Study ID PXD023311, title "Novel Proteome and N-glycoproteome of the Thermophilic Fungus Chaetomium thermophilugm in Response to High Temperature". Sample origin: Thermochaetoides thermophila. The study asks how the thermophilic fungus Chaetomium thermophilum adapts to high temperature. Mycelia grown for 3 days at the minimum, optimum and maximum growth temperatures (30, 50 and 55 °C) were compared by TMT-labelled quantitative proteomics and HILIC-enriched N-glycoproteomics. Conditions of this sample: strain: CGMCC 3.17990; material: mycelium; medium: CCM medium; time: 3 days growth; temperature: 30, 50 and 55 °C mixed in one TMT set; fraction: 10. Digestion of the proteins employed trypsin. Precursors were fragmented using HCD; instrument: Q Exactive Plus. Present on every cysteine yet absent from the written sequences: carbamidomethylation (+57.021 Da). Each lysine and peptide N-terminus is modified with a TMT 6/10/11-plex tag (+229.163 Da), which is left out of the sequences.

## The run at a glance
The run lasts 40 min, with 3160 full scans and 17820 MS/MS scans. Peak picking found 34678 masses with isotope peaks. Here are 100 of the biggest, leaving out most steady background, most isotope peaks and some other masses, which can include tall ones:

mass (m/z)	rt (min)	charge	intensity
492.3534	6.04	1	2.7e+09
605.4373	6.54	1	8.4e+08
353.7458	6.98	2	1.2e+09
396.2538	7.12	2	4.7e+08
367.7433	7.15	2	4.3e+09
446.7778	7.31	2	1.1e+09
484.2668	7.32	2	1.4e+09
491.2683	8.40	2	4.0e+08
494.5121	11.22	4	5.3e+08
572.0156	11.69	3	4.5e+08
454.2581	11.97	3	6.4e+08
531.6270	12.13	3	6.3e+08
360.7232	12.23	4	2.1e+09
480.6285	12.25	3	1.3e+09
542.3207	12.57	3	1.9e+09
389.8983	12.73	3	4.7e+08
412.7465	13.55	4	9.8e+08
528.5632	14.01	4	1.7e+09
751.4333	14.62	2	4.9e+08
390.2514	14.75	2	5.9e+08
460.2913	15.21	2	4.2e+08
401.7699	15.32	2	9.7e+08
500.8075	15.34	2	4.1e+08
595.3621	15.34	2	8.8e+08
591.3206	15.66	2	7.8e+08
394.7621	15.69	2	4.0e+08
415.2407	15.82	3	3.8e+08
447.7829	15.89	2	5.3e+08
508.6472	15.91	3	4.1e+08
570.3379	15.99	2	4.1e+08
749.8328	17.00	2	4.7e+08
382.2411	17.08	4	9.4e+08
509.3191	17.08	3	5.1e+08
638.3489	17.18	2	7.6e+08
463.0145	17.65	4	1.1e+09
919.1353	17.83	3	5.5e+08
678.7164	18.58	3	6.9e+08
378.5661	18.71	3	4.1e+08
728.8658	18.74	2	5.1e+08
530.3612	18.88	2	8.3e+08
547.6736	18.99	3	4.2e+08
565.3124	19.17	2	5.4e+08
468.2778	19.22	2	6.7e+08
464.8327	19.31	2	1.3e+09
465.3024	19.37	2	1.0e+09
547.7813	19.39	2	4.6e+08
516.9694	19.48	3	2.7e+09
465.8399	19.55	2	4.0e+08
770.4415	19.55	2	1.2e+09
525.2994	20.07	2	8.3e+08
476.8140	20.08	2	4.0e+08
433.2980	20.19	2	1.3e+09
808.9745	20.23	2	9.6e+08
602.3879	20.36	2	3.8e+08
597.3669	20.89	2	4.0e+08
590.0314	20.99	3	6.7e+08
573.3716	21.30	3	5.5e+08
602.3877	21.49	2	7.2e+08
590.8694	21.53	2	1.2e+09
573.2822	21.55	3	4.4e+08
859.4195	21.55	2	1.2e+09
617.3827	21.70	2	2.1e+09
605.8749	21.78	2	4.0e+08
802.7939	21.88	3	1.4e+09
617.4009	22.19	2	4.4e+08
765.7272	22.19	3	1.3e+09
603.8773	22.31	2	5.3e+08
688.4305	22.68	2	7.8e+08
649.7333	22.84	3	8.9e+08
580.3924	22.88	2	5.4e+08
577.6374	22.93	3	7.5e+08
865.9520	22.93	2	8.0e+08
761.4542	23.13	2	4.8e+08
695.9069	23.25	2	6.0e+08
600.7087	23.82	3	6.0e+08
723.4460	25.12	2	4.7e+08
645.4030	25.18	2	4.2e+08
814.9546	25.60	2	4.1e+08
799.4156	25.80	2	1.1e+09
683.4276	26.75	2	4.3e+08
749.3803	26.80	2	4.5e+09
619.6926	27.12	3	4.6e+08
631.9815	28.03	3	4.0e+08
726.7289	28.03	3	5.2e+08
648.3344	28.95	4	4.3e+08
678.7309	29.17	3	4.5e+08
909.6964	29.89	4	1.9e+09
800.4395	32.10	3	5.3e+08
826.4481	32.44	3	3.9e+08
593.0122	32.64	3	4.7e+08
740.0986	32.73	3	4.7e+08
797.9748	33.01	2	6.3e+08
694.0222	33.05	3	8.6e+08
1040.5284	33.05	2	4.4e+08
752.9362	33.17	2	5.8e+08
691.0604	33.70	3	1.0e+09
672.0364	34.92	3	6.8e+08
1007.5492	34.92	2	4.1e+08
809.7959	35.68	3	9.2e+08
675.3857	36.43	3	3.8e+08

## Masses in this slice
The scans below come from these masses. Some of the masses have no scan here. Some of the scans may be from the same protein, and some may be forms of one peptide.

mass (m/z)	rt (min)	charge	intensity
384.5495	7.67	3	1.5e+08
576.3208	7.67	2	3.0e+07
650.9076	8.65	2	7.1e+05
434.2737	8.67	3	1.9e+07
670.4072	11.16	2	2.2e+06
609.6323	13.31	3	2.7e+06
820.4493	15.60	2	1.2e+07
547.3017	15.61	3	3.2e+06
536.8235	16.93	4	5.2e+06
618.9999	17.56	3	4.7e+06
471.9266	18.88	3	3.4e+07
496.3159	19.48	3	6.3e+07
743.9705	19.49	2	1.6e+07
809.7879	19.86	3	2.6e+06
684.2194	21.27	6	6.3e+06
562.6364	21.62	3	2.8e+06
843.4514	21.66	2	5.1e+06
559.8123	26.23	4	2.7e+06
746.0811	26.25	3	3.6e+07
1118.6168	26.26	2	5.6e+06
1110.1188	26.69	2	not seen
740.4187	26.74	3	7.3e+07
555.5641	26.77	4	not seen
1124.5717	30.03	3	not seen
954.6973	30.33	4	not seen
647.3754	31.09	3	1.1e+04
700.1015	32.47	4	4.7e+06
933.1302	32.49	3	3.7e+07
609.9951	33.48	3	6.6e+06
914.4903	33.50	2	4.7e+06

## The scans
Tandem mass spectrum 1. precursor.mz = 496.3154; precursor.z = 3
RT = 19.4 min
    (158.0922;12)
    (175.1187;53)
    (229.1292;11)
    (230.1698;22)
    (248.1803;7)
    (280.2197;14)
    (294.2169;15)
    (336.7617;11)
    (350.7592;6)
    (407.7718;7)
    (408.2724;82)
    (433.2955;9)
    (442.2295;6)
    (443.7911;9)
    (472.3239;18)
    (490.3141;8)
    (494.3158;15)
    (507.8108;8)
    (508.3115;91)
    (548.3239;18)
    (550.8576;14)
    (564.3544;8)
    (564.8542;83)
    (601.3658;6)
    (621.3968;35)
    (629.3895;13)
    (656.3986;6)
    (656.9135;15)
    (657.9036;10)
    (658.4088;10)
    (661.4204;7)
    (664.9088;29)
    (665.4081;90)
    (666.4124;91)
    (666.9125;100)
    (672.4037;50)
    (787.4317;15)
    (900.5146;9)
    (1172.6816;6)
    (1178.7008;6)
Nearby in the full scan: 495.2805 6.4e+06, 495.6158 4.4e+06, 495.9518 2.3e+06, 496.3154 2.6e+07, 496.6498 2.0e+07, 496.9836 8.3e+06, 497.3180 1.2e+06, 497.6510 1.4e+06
Fragment annotation: y1 +R = 175.12; y4 +LLA = 472.32; y5 +E = 601.37; y6 +A = 672.40; y7 +D = 787.43; y8 +I = 900.51; b1 2+ +K = 294.22; b2 2+ +I = 350.76; b3 2+ +D = 408.27; b4 2+ +A = 443.79; b5 2+ +E = 508.31; b6 2+ +L = 564.85; b7 2+ +L = 621.40; b8 2+ +A = 656.91; y1-NH3 = 158.09; y2-NH3 = 229.13; prec-H2O 3+ = 490.31; cleaved tag = 230.17
Leading candidate: KIDAELLAR - 99%

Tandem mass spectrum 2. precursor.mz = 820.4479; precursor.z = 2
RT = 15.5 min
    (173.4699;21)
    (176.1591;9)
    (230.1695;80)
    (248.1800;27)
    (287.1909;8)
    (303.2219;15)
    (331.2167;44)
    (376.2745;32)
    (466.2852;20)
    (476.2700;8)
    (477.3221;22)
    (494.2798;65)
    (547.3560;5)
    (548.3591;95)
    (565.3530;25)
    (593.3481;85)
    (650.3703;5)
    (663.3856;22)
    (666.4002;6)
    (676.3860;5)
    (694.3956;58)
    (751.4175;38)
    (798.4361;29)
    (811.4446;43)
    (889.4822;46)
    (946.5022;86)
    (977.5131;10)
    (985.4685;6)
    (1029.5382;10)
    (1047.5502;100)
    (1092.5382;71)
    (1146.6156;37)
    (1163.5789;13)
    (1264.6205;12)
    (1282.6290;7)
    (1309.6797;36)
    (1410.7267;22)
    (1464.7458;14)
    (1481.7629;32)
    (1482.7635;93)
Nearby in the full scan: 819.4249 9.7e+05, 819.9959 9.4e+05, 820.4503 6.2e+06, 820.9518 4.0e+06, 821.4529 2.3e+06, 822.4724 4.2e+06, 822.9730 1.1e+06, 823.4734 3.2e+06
Fragment annotation: y1 +K = 376.27; y2 +T = 477.32; y3 +A = 548.36; y4 +D = 663.39; y6 +PE = 889.48; y7 +G = 946.50; y8 +T = 1047.55; y9 +V = 1146.62; y10 +Y = 1309.68; b1 +T = 331.22; b2 +Y = 494.28; b3 +V = 593.35; b4 +T = 694.40; b5 +G = 751.42; b7 +PE = 977.51; b8 +D = 1092.54; b9 +A = 1163.58; b10 +T = 1264.62; y8-H2O = 1029.54; b2-H2O = 476.27; b4-H2O = 676.39; a1 = 303.22; a2 = 466.29; a3 = 565.35; a4 = 666.40; prec-H2O 2+ = 811.44; cleaved tag = 230.17
Leading candidate: TYVTGPEDATK - 99%

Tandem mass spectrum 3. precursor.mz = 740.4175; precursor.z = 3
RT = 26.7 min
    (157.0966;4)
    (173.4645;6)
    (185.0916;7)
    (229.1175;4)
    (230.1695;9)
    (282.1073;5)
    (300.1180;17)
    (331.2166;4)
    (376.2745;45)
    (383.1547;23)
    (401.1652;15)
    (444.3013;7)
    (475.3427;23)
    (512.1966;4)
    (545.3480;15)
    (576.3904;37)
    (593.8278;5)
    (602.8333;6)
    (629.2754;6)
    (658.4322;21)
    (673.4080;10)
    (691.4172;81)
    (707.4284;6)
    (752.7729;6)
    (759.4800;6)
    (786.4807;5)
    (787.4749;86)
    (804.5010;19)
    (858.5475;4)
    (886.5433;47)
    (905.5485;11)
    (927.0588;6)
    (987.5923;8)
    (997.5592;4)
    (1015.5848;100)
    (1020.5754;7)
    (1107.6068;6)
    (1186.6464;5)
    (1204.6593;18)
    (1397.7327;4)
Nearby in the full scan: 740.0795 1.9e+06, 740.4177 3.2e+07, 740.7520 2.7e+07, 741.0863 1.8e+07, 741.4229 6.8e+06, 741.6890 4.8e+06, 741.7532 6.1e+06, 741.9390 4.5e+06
Fragment annotation: y1 +K = 376.27; y2 +V = 475.34; y3 +T = 576.39; y4 +D = 691.42; y5 +I = 804.50; y6 +T = 905.55; y7 +D = 1020.58; y8 +S = 1107.61; y9 +P = 1204.66; y9 2+ = 602.83; b1 +T = 331.22; b2 +I = 444.30; b3 +T = 545.35; b4 +L = 658.43; b5 +E = 787.47; b6 +V = 886.54; b7 +E = 1015.58; y4-H2O = 673.41; y9-H2O = 1186.65; y9-H2O 2+ = 593.83; b11-H2O = 1397.73; a5 = 759.48; a6 = 858.55; a7 = 987.59; int(PS-CO) = 157.10; int(PS) = 185.09; int(EV) = 229.12; int(PSD-H2O) = 282.11; int(PSD) = 300.12; int(PSDT) = 401.17; int(PSDTID) = 629.28; cleaved tag = 230.17
Leading candidate: TITLEVEPSDTIDTVK - 99%

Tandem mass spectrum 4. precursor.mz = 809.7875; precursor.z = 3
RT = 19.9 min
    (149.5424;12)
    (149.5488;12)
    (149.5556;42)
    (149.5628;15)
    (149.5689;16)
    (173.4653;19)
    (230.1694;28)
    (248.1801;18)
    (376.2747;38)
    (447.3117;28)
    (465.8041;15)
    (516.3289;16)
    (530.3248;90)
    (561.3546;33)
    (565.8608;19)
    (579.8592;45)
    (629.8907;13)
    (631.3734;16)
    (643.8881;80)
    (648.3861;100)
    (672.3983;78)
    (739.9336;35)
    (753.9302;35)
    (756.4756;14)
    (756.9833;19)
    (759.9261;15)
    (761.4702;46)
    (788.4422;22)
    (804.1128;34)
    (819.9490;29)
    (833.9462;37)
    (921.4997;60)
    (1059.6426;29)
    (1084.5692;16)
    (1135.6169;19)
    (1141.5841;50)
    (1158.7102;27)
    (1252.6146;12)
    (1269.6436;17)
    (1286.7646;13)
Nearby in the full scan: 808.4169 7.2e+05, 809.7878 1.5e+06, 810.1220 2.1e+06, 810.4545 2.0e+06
Fragment annotation: y1 +K = 376.27; y2 +A = 447.31; y3 +N = 561.35; y4 +S = 648.39; y5 +L = 761.47; y6 +C = 921.50; y7 +Y = 1084.57; y8 +G = 1141.58; y9 +Q = 1269.64; b4 2+ = 465.80; b5 +E = 1059.64; b5 2+ = 530.32; b6 +V = 1158.71; b6 2+ = 579.86; b7 +Q = 1286.76; b7 2+ = 643.89; b8 2+ +G = 672.40; b9 2+ +Y = 753.93; b10 2+ +C = 833.95; y9-NH3 = 1252.61; prec-NH3 3+ = 804.11; cleaved tag = 230.17
Leading candidate: KTIEEVQGYCLSNAK - 99%

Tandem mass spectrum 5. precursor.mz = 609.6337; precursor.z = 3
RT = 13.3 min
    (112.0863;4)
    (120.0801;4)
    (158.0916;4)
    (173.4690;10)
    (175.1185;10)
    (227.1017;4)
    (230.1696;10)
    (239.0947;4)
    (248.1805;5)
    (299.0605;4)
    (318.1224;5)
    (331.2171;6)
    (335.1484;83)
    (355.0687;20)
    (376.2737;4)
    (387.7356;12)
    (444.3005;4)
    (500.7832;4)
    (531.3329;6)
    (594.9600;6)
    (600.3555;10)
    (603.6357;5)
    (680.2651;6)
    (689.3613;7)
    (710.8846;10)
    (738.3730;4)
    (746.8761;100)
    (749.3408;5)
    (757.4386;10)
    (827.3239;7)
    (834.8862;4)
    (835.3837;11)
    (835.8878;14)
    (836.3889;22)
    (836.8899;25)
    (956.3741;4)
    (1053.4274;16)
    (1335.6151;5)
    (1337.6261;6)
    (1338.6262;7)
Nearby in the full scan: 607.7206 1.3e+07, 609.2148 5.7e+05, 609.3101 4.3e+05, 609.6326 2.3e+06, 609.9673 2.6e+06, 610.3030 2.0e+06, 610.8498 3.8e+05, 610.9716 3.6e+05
Fragment annotation: y1 +R = 175.12; y2 +C = 335.15; y5 +TED = 680.27; y7 +EF = 956.37; y8 +P = 1053.43; b1 +T = 331.22; b2 +I = 444.30; b3 +S = 531.33; b5 2+ +SR = 387.74; b7 2+ +PE = 500.78; b10 2+ +FTE = 689.36; b11 2+ +D = 746.88; y1-NH3 = 158.09; y2-NH3 = 318.12; b4-H2O = 600.36; b5-NH3 = 757.44; prec-H2O 3+ = 603.64; int(PE) = 227.10; immonium R-NH3 = 112.09; immonium F = 120.08; cleaved tag = 230.17
Leading candidate: TISSRPEFTEDCR - 99%

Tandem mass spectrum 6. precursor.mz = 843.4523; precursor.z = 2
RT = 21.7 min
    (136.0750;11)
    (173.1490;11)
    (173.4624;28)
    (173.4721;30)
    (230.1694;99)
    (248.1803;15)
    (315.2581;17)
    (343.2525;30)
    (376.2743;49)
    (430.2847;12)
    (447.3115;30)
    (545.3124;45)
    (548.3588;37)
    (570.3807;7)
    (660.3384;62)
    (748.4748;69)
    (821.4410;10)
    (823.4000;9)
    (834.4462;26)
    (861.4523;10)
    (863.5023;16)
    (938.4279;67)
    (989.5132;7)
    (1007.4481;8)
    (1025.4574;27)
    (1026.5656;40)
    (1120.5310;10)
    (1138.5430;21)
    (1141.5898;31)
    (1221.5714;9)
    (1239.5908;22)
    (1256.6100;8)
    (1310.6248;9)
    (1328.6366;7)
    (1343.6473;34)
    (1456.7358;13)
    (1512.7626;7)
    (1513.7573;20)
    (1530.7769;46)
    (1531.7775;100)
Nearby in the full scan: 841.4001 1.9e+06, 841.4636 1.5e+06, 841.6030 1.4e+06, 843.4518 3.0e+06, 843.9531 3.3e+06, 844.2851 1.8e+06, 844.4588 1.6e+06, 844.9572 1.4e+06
Fragment annotation: y1 +K = 376.27; y2 +A = 447.31; y3 +T = 548.36; y5 +SI = 748.47; y6 +D = 863.50; y7 +Y = 1026.57; y8 +D = 1141.59; y9 +D = 1256.61; y10 +S = 1343.65; b1 +L = 343.25; b2 +S = 430.28; b3 +D = 545.31; b4 +D = 660.34; b5 +Y = 823.40; b6 +D = 938.43; b7 +S = 1025.46; b8 +I = 1138.54; b9 +T = 1239.59; b10 +A = 1310.62; b7-H2O = 1007.45; b8-H2O = 1120.53; b9-H2O = 1221.57; a1 = 315.26; prec-H2O 2+ = 834.45; immonium Y = 136.08; cleaved tag = 230.17
Leading candidate: LSDDYDSITAK - 99%

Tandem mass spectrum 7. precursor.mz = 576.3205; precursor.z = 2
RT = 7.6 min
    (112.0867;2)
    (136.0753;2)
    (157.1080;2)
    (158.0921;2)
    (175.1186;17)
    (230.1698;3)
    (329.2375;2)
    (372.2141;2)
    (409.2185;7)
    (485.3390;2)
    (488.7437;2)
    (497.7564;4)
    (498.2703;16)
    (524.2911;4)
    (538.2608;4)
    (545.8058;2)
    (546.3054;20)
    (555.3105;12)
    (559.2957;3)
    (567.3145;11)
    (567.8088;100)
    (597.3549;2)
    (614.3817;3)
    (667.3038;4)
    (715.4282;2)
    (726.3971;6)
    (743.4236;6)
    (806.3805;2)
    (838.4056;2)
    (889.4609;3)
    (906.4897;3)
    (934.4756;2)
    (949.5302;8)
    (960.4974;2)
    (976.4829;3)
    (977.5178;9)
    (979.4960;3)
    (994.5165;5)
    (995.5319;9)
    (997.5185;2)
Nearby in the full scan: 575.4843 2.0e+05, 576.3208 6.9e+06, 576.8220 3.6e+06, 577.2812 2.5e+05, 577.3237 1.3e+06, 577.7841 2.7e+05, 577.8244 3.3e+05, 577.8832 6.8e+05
Fragment annotation: y1 +R = 175.12; y3 +YA = 409.22; y4 +E = 538.26; y5 +E = 667.30; b1 +V = 329.24; b2 +R = 485.34; b3 +E = 614.38; b4 +E = 743.42; b4 2+ = 372.21; b5 +Y = 906.49; b6 +A = 977.52; y1-H2O = 157.11; y1-NH3 = 158.09; y6-NH3 = 806.38; b3-NH3 = 597.35; b4-NH3 = 726.40; b5-NH3 = 889.46; b6-NH3 = 960.50; a4 = 715.43; a6 = 949.53; prec-H2O 2+ = 567.31; prec-NH3 2+ = 567.81; immonium R-NH3 = 112.09; immonium Y = 136.08; cleaved tag = 230.17
Leading candidate: VREEYAR - 99%

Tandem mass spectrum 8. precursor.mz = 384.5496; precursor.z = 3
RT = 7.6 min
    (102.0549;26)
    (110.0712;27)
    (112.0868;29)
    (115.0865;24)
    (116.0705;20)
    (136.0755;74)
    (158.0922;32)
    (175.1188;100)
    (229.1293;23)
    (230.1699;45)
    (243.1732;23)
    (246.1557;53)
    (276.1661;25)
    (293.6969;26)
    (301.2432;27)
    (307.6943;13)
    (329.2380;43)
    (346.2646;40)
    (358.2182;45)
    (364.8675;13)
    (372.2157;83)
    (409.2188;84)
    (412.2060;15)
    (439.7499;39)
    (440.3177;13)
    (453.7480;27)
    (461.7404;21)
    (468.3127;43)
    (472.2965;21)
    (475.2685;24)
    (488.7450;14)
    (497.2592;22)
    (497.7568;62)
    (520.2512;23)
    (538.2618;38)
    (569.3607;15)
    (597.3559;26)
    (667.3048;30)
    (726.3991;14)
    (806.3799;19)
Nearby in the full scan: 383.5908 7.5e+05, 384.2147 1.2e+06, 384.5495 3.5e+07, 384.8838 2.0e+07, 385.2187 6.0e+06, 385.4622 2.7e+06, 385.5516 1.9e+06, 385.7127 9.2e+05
The same neutral mass as scan 7, at another charge and at about the same time. Shared peaks include that scan's b1, b4 2+, y1, y3, y4 and y5.
Fragment annotation: y1 +R = 175.12; y2 +A = 246.16; y3 +Y = 409.22; y4 +E = 538.26; y5 +E = 667.30; y6 2+ +R = 412.21; b1 +V = 329.24; b2 2+ +R = 243.17; b3 2+ +E = 307.69; b4 2+ +E = 372.22; b5 2+ +Y = 453.75; y1-NH3 = 158.09; y2-NH3 = 229.13; y4-H2O = 520.25; y6-NH3 = 806.38; b2-NH3 = 468.31; b3-NH3 = 597.36; b4-NH3 = 726.40; a1 = 301.24; immonium E = 102.05; immonium R-NH3 = 112.09; immonium Y = 136.08; cleaved tag = 230.17
Leading candidate: VREEYAR - 99%

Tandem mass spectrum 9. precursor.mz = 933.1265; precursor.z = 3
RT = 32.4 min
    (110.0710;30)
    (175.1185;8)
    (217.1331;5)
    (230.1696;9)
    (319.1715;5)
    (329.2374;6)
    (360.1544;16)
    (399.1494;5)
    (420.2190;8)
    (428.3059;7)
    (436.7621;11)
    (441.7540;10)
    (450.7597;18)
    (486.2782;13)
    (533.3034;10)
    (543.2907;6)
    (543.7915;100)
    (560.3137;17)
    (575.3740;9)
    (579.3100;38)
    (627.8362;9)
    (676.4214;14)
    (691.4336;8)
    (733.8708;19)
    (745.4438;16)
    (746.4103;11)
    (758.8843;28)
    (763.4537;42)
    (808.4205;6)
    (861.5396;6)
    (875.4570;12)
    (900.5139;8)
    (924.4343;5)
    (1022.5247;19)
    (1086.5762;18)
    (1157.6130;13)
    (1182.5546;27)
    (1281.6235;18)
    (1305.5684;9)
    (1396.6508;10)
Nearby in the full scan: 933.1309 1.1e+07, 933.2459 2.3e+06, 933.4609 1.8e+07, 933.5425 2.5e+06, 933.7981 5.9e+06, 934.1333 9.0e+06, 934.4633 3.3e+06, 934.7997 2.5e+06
Fragment annotation: y1 +R = 175.12; y3 +GS = 319.17; y4 +T = 420.22; y5 +L = 533.30; y7 +NV = 746.41; y8 +E = 875.46; y9 +F = 1022.52; y10 +C = 1182.55; y11 +V = 1281.62; y12 +D = 1396.65; b1 +V = 329.24; b2 +V = 428.31; b3 +F = 575.37; b4 +T = 676.42; b5 +S = 763.45; b6 +H = 900.51; b6 2+ = 450.76; b7 2+ +A = 486.28; b8 +D = 1086.58; b8 2+ = 543.79; b9 +A = 1157.61; b9 2+ = 579.31; b10 2+ +P = 627.84; b12 2+ +FD = 758.88; b13 2+ +V = 808.42; b5-H2O = 745.44; b6-H2O 2+ = 441.75; int(PFD) = 360.15; immonium H = 110.07; cleaved tag = 230.17
Leading candidate: VVFTSHADAPFDVCFENVLTGSR - 99%

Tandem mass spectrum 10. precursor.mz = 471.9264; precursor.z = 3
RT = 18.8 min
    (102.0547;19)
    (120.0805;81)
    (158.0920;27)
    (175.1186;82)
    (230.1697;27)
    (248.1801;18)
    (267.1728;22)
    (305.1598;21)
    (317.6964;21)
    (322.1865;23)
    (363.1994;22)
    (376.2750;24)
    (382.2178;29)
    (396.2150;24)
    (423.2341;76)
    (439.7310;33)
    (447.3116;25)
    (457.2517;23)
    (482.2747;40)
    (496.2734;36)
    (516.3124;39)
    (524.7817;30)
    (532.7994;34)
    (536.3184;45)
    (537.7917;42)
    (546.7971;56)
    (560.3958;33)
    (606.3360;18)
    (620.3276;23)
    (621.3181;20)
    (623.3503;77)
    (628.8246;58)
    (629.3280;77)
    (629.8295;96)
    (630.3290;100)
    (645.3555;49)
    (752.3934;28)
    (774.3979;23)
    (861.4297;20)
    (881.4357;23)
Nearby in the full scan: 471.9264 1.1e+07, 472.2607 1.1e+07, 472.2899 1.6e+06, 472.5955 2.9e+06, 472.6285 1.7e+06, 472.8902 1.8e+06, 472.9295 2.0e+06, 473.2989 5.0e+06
Fragment annotation: y1 +R = 175.12; y2 +F = 322.19; y3 +T = 423.23; y4 +L = 536.32; y5 +S = 623.35; y6 +E = 752.39; y7 +E = 881.44; b2 2+ +FR = 267.17; b4 2+ +EE = 396.22; b5 2+ +S = 439.73; b6 2+ +L = 496.27; b7 2+ +T = 546.80; b8 2+ +F = 620.33; y1-NH3 = 158.09; y2-NH3 = 305.16; b2-NH3 = 516.31; b3-NH3 = 645.36; b4-NH3 = 774.40; b5-NH3 = 861.43; b7-H2O 2+ = 537.79; immonium E = 102.05; immonium F = 120.08; cleaved tag = 230.17
Leading candidate: FREESLTFR - 99%

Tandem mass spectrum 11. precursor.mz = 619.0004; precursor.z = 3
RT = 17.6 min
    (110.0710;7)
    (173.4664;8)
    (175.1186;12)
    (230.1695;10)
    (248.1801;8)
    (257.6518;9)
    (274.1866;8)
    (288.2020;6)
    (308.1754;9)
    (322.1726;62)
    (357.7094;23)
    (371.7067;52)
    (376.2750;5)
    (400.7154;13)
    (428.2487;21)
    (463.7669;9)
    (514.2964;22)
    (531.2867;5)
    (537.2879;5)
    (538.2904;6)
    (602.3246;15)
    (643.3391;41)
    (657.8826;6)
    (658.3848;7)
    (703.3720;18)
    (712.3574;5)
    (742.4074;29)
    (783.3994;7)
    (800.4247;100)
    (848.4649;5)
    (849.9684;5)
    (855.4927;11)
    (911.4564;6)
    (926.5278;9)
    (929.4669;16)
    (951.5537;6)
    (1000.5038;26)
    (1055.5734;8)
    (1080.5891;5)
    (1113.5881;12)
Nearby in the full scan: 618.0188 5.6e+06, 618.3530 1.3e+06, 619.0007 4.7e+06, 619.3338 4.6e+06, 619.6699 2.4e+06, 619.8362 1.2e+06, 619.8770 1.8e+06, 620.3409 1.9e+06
Fragment annotation: y1 +R = 175.12; y2 +V = 274.19; y4 +QE = 531.29; y5 +A = 602.32; y6 +T = 703.37; y7 +P = 800.42; y7 2+ = 400.72; y8 +E = 929.47; y9 +A = 1000.50; y10 +L = 1113.59; b2 +FH = 514.30; b2 2+ = 257.65; b3 +E = 643.34; b3 2+ = 322.17; b4 +V = 742.41; b4 2+ = 371.71; b5 +L = 855.49; b5 2+ = 428.25; b6 +A = 926.53; b6 2+ = 463.77; b7 +E = 1055.57; y7-NH3 = 783.40; y8-H2O = 911.46; immonium H = 110.07; cleaved tag = 230.17
Leading candidate: FHEVLAEPTAQEVR - 99%

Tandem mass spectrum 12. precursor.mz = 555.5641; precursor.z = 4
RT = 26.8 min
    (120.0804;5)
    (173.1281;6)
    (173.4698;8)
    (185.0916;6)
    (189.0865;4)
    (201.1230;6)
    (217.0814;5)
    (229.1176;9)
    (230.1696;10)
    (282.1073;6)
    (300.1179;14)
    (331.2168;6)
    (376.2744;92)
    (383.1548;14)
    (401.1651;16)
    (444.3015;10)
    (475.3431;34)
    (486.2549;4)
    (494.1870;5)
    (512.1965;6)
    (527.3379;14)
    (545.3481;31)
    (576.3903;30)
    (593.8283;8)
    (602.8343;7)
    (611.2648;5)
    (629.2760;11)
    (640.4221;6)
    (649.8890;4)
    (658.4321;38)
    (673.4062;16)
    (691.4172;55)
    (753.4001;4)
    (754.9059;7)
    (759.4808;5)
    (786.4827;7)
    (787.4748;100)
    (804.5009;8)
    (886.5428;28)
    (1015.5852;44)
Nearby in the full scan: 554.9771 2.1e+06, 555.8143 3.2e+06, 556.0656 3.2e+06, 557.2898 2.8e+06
Same neutral mass as scan 3, at another charge and at about the same time. Shared peaks include scan 3's b6, b7, y1, y2, y3, y4, y5 and y9 2+.
Fragment annotation: y1 +K = 376.27; y2 +V = 475.34; y3 +T = 576.39; y4 +D = 691.42; y5 +I = 804.50; y9 2+ = 602.83; b1 +T = 331.22; b2 +I = 444.30; b3 +T = 545.35; b4 +L = 658.43; b5 +E = 787.47; b6 +V = 886.54; b7 +E = 1015.59; y4-H2O = 673.41; y5-H2O = 786.48; y9-H2O 2+ = 593.83; b3-H2O = 527.34; b4-H2O = 640.42; a5 = 759.48; int(TV-CO) = 173.13; int(PS) = 185.09; int(DT-CO) = 189.09; int(TV) = 201.12; int(DT) = 217.08; int(EV) = 229.12; int(PSD-H2O) = 282.11; int(PSD) = 300.12; int(PSDT) = 401.17; int(PSDTID) = 629.28; cleaved tag = 230.17
Leading candidate: TITLEVEPSDTIDTVK - 99%

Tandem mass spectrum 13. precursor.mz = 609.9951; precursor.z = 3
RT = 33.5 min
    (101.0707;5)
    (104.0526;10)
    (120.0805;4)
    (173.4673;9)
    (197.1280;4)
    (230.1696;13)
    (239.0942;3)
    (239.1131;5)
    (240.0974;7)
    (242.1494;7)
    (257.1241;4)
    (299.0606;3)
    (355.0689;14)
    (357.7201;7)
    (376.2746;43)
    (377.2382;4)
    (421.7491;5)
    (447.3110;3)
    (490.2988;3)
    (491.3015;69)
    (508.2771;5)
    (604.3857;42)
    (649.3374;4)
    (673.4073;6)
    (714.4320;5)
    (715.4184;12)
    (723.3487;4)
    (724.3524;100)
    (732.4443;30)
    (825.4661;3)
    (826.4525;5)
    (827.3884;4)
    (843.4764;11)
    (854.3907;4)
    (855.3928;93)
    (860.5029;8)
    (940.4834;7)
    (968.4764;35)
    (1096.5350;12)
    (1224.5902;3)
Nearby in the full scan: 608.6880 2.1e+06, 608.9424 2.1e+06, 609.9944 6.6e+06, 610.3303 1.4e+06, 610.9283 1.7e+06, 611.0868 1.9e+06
Fragment annotation: y1 +K = 376.27; y2 +D = 491.30; y3 +I = 604.39; y4 +Q = 732.44; y5 +Q = 860.50; b1 +F = 377.24; b2 +M = 508.28; b4 +TD = 724.35; b5 +M = 855.39; b6 +L = 968.48; b7 +Q = 1096.54; b8 +Q = 1224.59; y4-H2O = 714.43; y4-NH3 = 715.42; y4-H2O 2+ = 357.72; y5-NH3 = 843.48; y5-H2O 2+ = 421.75; a6 = 940.48; int(LQ) = 242.15; int(QQ) = 257.12; immonium Q = 101.07; immonium M = 104.05; immonium F = 120.08; cleaved tag = 230.17
Leading candidate: FMTDMLQQIDK - 99%

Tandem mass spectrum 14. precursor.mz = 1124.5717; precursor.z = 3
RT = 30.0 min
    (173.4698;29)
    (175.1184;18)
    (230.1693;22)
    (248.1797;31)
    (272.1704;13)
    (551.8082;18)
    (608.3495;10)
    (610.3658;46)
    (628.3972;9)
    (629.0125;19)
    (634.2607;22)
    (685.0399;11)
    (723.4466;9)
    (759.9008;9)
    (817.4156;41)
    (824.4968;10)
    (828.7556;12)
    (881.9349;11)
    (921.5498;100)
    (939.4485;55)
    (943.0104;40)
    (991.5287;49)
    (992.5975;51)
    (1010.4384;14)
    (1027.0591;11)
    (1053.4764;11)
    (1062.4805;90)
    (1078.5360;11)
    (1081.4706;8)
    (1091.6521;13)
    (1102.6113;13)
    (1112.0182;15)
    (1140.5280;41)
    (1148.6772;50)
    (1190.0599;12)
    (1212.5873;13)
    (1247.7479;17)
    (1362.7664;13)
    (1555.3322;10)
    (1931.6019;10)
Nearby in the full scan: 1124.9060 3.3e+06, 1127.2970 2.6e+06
Fragment annotation: y1 +R = 175.12; y2 +P = 272.17; y5 +PIQ = 610.37; y6 +L = 723.45; y7 +T = 824.50; y8 +P = 921.55; y10 +VA = 1091.65; y11 +G = 1148.68; y12 +V = 1247.75; y13 +D = 1362.77; b3 +RIE = 628.40; b7 = 1102.61; b7 2+ = 551.81; b8 2+ +L = 608.35; b11 2+ +SSE = 759.90; b12 2+ +D = 817.42; b13 2+ +E = 881.93; b14 2+ +D = 939.45; b16 2+ +MD = 1062.48; b17 2+ +V = 1112.02; b18 2+ +G = 1140.53; b19 2+ +V = 1190.06; b16-H2O 2+ = 1053.48; cleaved tag = 230.17
Leading candidate: RIETPFELSSEDEDMDVGVAPTLPIQPR at M+1 - 99%

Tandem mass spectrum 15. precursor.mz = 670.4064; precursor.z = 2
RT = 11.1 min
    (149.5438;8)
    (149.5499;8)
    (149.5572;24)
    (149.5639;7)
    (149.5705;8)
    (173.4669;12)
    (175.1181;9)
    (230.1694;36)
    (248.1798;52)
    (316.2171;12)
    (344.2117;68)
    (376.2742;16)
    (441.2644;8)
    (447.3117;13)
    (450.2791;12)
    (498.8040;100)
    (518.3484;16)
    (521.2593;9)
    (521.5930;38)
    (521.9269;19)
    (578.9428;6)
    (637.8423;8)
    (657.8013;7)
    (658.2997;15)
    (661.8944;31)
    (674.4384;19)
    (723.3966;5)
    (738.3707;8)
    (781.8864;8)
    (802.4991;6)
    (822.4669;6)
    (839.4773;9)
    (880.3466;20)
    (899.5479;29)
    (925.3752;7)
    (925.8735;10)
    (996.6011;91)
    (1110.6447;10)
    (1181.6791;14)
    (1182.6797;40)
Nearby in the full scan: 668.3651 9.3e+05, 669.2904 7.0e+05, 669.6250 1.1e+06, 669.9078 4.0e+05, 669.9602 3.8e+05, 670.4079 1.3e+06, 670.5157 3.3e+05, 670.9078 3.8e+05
Fragment annotation: y1 +K = 376.27; y2 +A = 447.31; y3 +A = 518.35; y5 +GV = 674.44; y6 +Q = 802.50; y7 +P = 899.55; y7 2+ = 450.28; y8 +P = 996.60; y8 2+ = 498.80; b1 +N = 344.21; b2 +P = 441.26; b5 +PQG = 723.40; b6 +V = 822.47; a1 = 316.22; prec-NH3 2+ = 661.89; cleaved tag = 230.17
Leading candidate: NPPQGVAAK - 99%

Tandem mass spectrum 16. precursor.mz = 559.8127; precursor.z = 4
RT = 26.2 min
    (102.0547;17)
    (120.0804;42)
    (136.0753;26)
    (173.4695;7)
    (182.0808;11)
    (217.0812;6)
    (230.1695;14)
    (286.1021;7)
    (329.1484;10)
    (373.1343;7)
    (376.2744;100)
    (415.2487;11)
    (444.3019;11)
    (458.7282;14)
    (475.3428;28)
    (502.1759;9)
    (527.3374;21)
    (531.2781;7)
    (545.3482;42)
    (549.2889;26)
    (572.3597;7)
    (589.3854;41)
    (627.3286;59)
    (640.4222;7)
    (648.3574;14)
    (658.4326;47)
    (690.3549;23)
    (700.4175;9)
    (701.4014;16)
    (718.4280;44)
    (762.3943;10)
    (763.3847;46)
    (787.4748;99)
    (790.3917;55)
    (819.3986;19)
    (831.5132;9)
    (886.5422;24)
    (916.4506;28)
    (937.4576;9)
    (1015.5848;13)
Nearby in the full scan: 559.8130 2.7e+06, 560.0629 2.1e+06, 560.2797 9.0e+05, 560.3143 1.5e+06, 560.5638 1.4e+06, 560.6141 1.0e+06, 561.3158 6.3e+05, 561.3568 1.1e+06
Fragment annotation: y1 +K = 376.27; y2 +V = 475.34; y3 +N = 589.39; y4 +E = 718.43; y5 +I = 831.51; b2 +TI = 444.30; b3 +T = 545.35; b4 +L = 658.43; b5 +E = 787.47; b6 +V = 886.54; b7 +E = 1015.58; y3-NH3 = 572.36; y4-H2O = 700.42; y4-NH3 = 701.40; b3-H2O = 527.34; b4-H2O = 640.42; int(ES) = 217.08; immonium E = 102.05; cleaved tag = 230.17
Leading candidate: TITLEVESSDTIENVK - 99%

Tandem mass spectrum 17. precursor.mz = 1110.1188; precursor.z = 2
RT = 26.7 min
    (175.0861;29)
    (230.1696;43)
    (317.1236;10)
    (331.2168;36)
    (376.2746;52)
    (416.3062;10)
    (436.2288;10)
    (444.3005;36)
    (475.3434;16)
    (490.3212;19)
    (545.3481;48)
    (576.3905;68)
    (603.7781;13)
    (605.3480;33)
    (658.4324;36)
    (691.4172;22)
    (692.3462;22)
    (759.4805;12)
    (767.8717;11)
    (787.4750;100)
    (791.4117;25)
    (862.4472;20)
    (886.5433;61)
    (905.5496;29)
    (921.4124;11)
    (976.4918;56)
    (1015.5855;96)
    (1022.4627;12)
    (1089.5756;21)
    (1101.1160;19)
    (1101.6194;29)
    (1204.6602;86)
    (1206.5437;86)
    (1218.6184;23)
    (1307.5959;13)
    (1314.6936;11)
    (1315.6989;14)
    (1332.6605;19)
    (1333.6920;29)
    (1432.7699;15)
The same neutral mass as scan 12, in a different charge state and at about the same time. The peaks in common include that scan's b4, b5, b6, b7, y1, y2, y3 and y4.
Fragment annotation: y1 +K = 376.27; y2 +V = 475.34; y3 +T = 576.39; y4 +D = 691.42; y6 +TI = 905.55; y9 +PSD = 1204.66; y10 +E = 1333.69; y11 +V = 1432.77; b1 +T = 331.22; b2 +I = 444.30; b3 +T = 545.35; b4 +L = 658.43; b5 +E = 787.48; b6 +V = 886.54; b7 +E = 1015.59; b10 +PSD = 1314.69; y10-H2O = 1315.70; a2 = 416.31; a5 = 759.48; prec-H2O 2+ = 1101.12; cleaved tag = 230.17; prec-H2O 2+ 13C = 1101.62
Leading candidate: TITLEVEPSDTIDTVK - 99%

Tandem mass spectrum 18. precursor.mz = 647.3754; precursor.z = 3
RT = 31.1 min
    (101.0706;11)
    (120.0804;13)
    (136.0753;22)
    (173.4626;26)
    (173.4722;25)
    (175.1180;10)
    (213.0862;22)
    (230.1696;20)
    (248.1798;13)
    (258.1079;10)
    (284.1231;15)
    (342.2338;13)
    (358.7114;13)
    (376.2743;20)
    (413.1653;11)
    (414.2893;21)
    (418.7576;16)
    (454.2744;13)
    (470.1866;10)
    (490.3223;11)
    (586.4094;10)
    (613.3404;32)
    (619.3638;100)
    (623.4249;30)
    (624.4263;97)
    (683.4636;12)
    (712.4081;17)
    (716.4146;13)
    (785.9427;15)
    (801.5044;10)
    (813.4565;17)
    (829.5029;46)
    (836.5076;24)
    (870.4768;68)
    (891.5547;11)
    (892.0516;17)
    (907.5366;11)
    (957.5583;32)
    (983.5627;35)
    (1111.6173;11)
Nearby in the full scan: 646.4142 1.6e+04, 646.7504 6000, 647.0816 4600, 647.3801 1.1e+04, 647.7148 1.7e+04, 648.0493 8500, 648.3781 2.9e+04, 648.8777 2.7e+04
Fragment annotation: y1 +R = 175.12; y5 = 613.34; y6 +V = 712.41; y7 +T = 813.46; y8 +G = 870.48; y9 +L = 983.56; y10 +Q = 1111.62; b2 +LF = 490.32; b3 +E = 619.36; b4 +P = 716.41; b5 +L = 829.50; b6 +Q = 957.56; a5 = 801.50; immonium Q = 101.07; immonium F = 120.08; cleaved tag = 230.17
Leading candidate: LFEPLQLGTVTLSHR - 99%

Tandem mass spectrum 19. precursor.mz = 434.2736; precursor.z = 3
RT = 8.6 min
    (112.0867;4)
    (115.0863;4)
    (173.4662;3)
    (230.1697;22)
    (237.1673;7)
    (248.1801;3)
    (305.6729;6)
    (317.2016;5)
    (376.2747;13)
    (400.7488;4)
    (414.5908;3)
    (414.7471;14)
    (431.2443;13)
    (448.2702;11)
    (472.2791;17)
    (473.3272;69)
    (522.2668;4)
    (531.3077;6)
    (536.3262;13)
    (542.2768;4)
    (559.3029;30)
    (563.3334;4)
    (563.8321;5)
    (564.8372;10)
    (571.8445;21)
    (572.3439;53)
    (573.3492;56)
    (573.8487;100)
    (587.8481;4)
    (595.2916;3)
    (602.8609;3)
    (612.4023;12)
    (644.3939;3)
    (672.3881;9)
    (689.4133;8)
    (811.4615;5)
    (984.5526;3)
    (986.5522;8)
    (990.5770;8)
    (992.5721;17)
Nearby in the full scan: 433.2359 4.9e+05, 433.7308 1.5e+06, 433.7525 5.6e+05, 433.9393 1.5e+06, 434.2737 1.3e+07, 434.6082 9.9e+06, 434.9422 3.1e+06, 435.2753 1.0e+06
Fragment annotation: y1 +K = 376.27; y2 +P = 473.33; y2 2+ = 237.17; b1 +S = 317.20; b2 +N = 431.24; b3 +Q = 559.30; b4 +L = 672.39; b5 2+ +R = 414.75; y3-NH3 = 612.40; b3-NH3 = 542.28; b5-NH3 = 811.46; a3 = 531.31; a4 = 644.39; immonium R-NH3 = 112.09; cleaved tag = 230.17
Leading candidate: SNQLRPK - 99%

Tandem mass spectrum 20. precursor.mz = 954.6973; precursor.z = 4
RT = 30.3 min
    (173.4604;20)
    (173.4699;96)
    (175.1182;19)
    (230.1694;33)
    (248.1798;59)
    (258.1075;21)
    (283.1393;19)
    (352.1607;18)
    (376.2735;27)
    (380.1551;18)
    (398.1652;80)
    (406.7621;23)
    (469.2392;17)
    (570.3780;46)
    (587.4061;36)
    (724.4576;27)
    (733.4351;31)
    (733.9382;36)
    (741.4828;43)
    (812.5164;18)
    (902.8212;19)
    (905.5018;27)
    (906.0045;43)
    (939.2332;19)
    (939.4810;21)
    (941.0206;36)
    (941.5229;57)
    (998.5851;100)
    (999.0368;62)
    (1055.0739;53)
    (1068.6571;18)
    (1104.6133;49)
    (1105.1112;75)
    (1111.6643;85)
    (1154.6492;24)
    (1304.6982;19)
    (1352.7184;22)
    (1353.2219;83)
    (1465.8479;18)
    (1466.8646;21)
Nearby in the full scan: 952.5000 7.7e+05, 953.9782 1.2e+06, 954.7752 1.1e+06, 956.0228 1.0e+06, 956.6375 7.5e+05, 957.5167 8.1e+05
Fragment annotation: no ion series assigned
Leading candidate: no peptide assigned

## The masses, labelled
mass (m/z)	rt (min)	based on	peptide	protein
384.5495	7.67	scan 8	VREEYAR	Dienelactone hydrolase domain-containing protein (G0S1E4)
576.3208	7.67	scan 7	VREEYAR	Dienelactone hydrolase domain-containing protein (G0S1E4)
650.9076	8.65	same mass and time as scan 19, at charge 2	SNQLRPK	Putative ribosomal protein (G0S8G4)
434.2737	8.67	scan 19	SNQLRPK	Putative ribosomal protein (G0S8G4)
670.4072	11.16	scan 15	NPPQGVAAK	Dienelactone hydrolase domain-containing protein (G0S1E4)
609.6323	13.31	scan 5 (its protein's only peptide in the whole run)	TISSRPEFTEDCR	Peptidase M20 dimerisation domain-containing protein (G0SAB1) (rests on one peptide)
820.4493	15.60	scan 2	TYVTGPEDATK	Dienelactone hydrolase domain-containing protein (G0S1E4)
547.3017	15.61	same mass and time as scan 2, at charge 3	TYVTGPEDATK	Dienelactone hydrolase domain-containing protein (G0S1E4)
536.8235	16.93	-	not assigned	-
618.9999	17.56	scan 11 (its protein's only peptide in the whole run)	FHEVLAEPTAQEVR	Uncharacterized protein (G0SFM0) (rests on one peptide)
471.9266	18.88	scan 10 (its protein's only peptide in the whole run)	FREESLTFR	RLI1 (rests on one peptide)
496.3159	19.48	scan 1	KIDAELLAR	Tryptophan--tRNA ligase, cytoplasmic (G0SFE5)
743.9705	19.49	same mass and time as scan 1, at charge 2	KIDAELLAR	Tryptophan--tRNA ligase, cytoplasmic (G0SFE5)
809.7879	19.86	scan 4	KTIEEVQGYCLSNAK	Tryptophan--tRNA ligase, cytoplasmic (G0SFE5)
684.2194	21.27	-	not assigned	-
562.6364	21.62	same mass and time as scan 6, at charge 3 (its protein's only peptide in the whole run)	LSDDYDSITAK	Hemerythrin-like domain-containing protein (G0S3G0) (rests on one peptide)
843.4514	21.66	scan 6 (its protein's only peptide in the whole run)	LSDDYDSITAK	Hemerythrin-like domain-containing protein (G0S3G0) (rests on one peptide)
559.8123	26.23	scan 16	TITLEVESSDTIENVK	Putative ribosomal protein (G0S8G4)
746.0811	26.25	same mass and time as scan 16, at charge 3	TITLEVESSDTIENVK	Putative ribosomal protein (G0S8G4)
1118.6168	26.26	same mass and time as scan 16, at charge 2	TITLEVESSDTIENVK	Putative ribosomal protein (G0S8G4)
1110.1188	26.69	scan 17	TITLEVEPSDTIDTVK	a variant or close relative of Putative ribosomal protein (G0S8G4)
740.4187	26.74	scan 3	TITLEVEPSDTIDTVK	a variant or close relative of Putative ribosomal protein (G0S8G4)
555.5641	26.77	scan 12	TITLEVEPSDTIDTVK	a variant or close relative of Putative ribosomal protein (G0S8G4)
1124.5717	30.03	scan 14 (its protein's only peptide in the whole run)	RIETPFELSSEDEDMDVGVAPTLPIQPR at M+1	Glutamine-dependent NAD(+) synthetase (G0SGL2) (rests on one peptide)
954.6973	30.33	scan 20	not assigned	-
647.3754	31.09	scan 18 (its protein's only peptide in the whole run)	LFEPLQLGTVTLSHR	NADH:flavin oxidoreductase/NADH oxidase N-terminal domain-containing protein (G0S7C6) (rests on one peptide)
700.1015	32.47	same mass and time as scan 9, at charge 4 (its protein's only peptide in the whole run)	VVFTSHADAPFDVCFENVLTGSR	GOLD domain-containing protein (G0SDI1) (rests on one peptide)
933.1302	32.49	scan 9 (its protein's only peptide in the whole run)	VVFTSHADAPFDVCFENVLTGSR	GOLD domain-containing protein (G0SDI1) (rests on one peptide)
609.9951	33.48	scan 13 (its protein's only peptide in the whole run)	FMTDMLQQIDK	Transcription initiation factor TFIIE (Alpha subunit)-like protein (G0SGH4) (rests on one peptide)
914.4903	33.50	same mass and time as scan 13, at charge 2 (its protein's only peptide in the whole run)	FMTDMLQQIDK	Transcription initiation factor TFIIE (Alpha subunit)-like protein (G0SGH4) (rests on one peptide)

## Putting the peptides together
- Scans 1 and 4: 2 peptides of Tryptophan--tRNA ligase, cytoplasmic (CTHT_0061760, G0SFE5, Chaetomium thermophilum). These scans cover residues 52-60 and 148-162 of its 492 residues.
- Scans 2, 7, 8 and 15: 3 peptides of Dienelactone hydrolase domain-containing protein (CTHT_0013300, G0S1E4, Chaetomium thermophilum). These scans cover residues 125-135, 201-209 and 322-328 of its 347 residues.
- Scans 3, 12, 16, 17 and 19: 3 peptides of Putative ribosomal protein (CTHT_0029790, G0S8G4, Chaetomium thermophilum) or of its close relatives.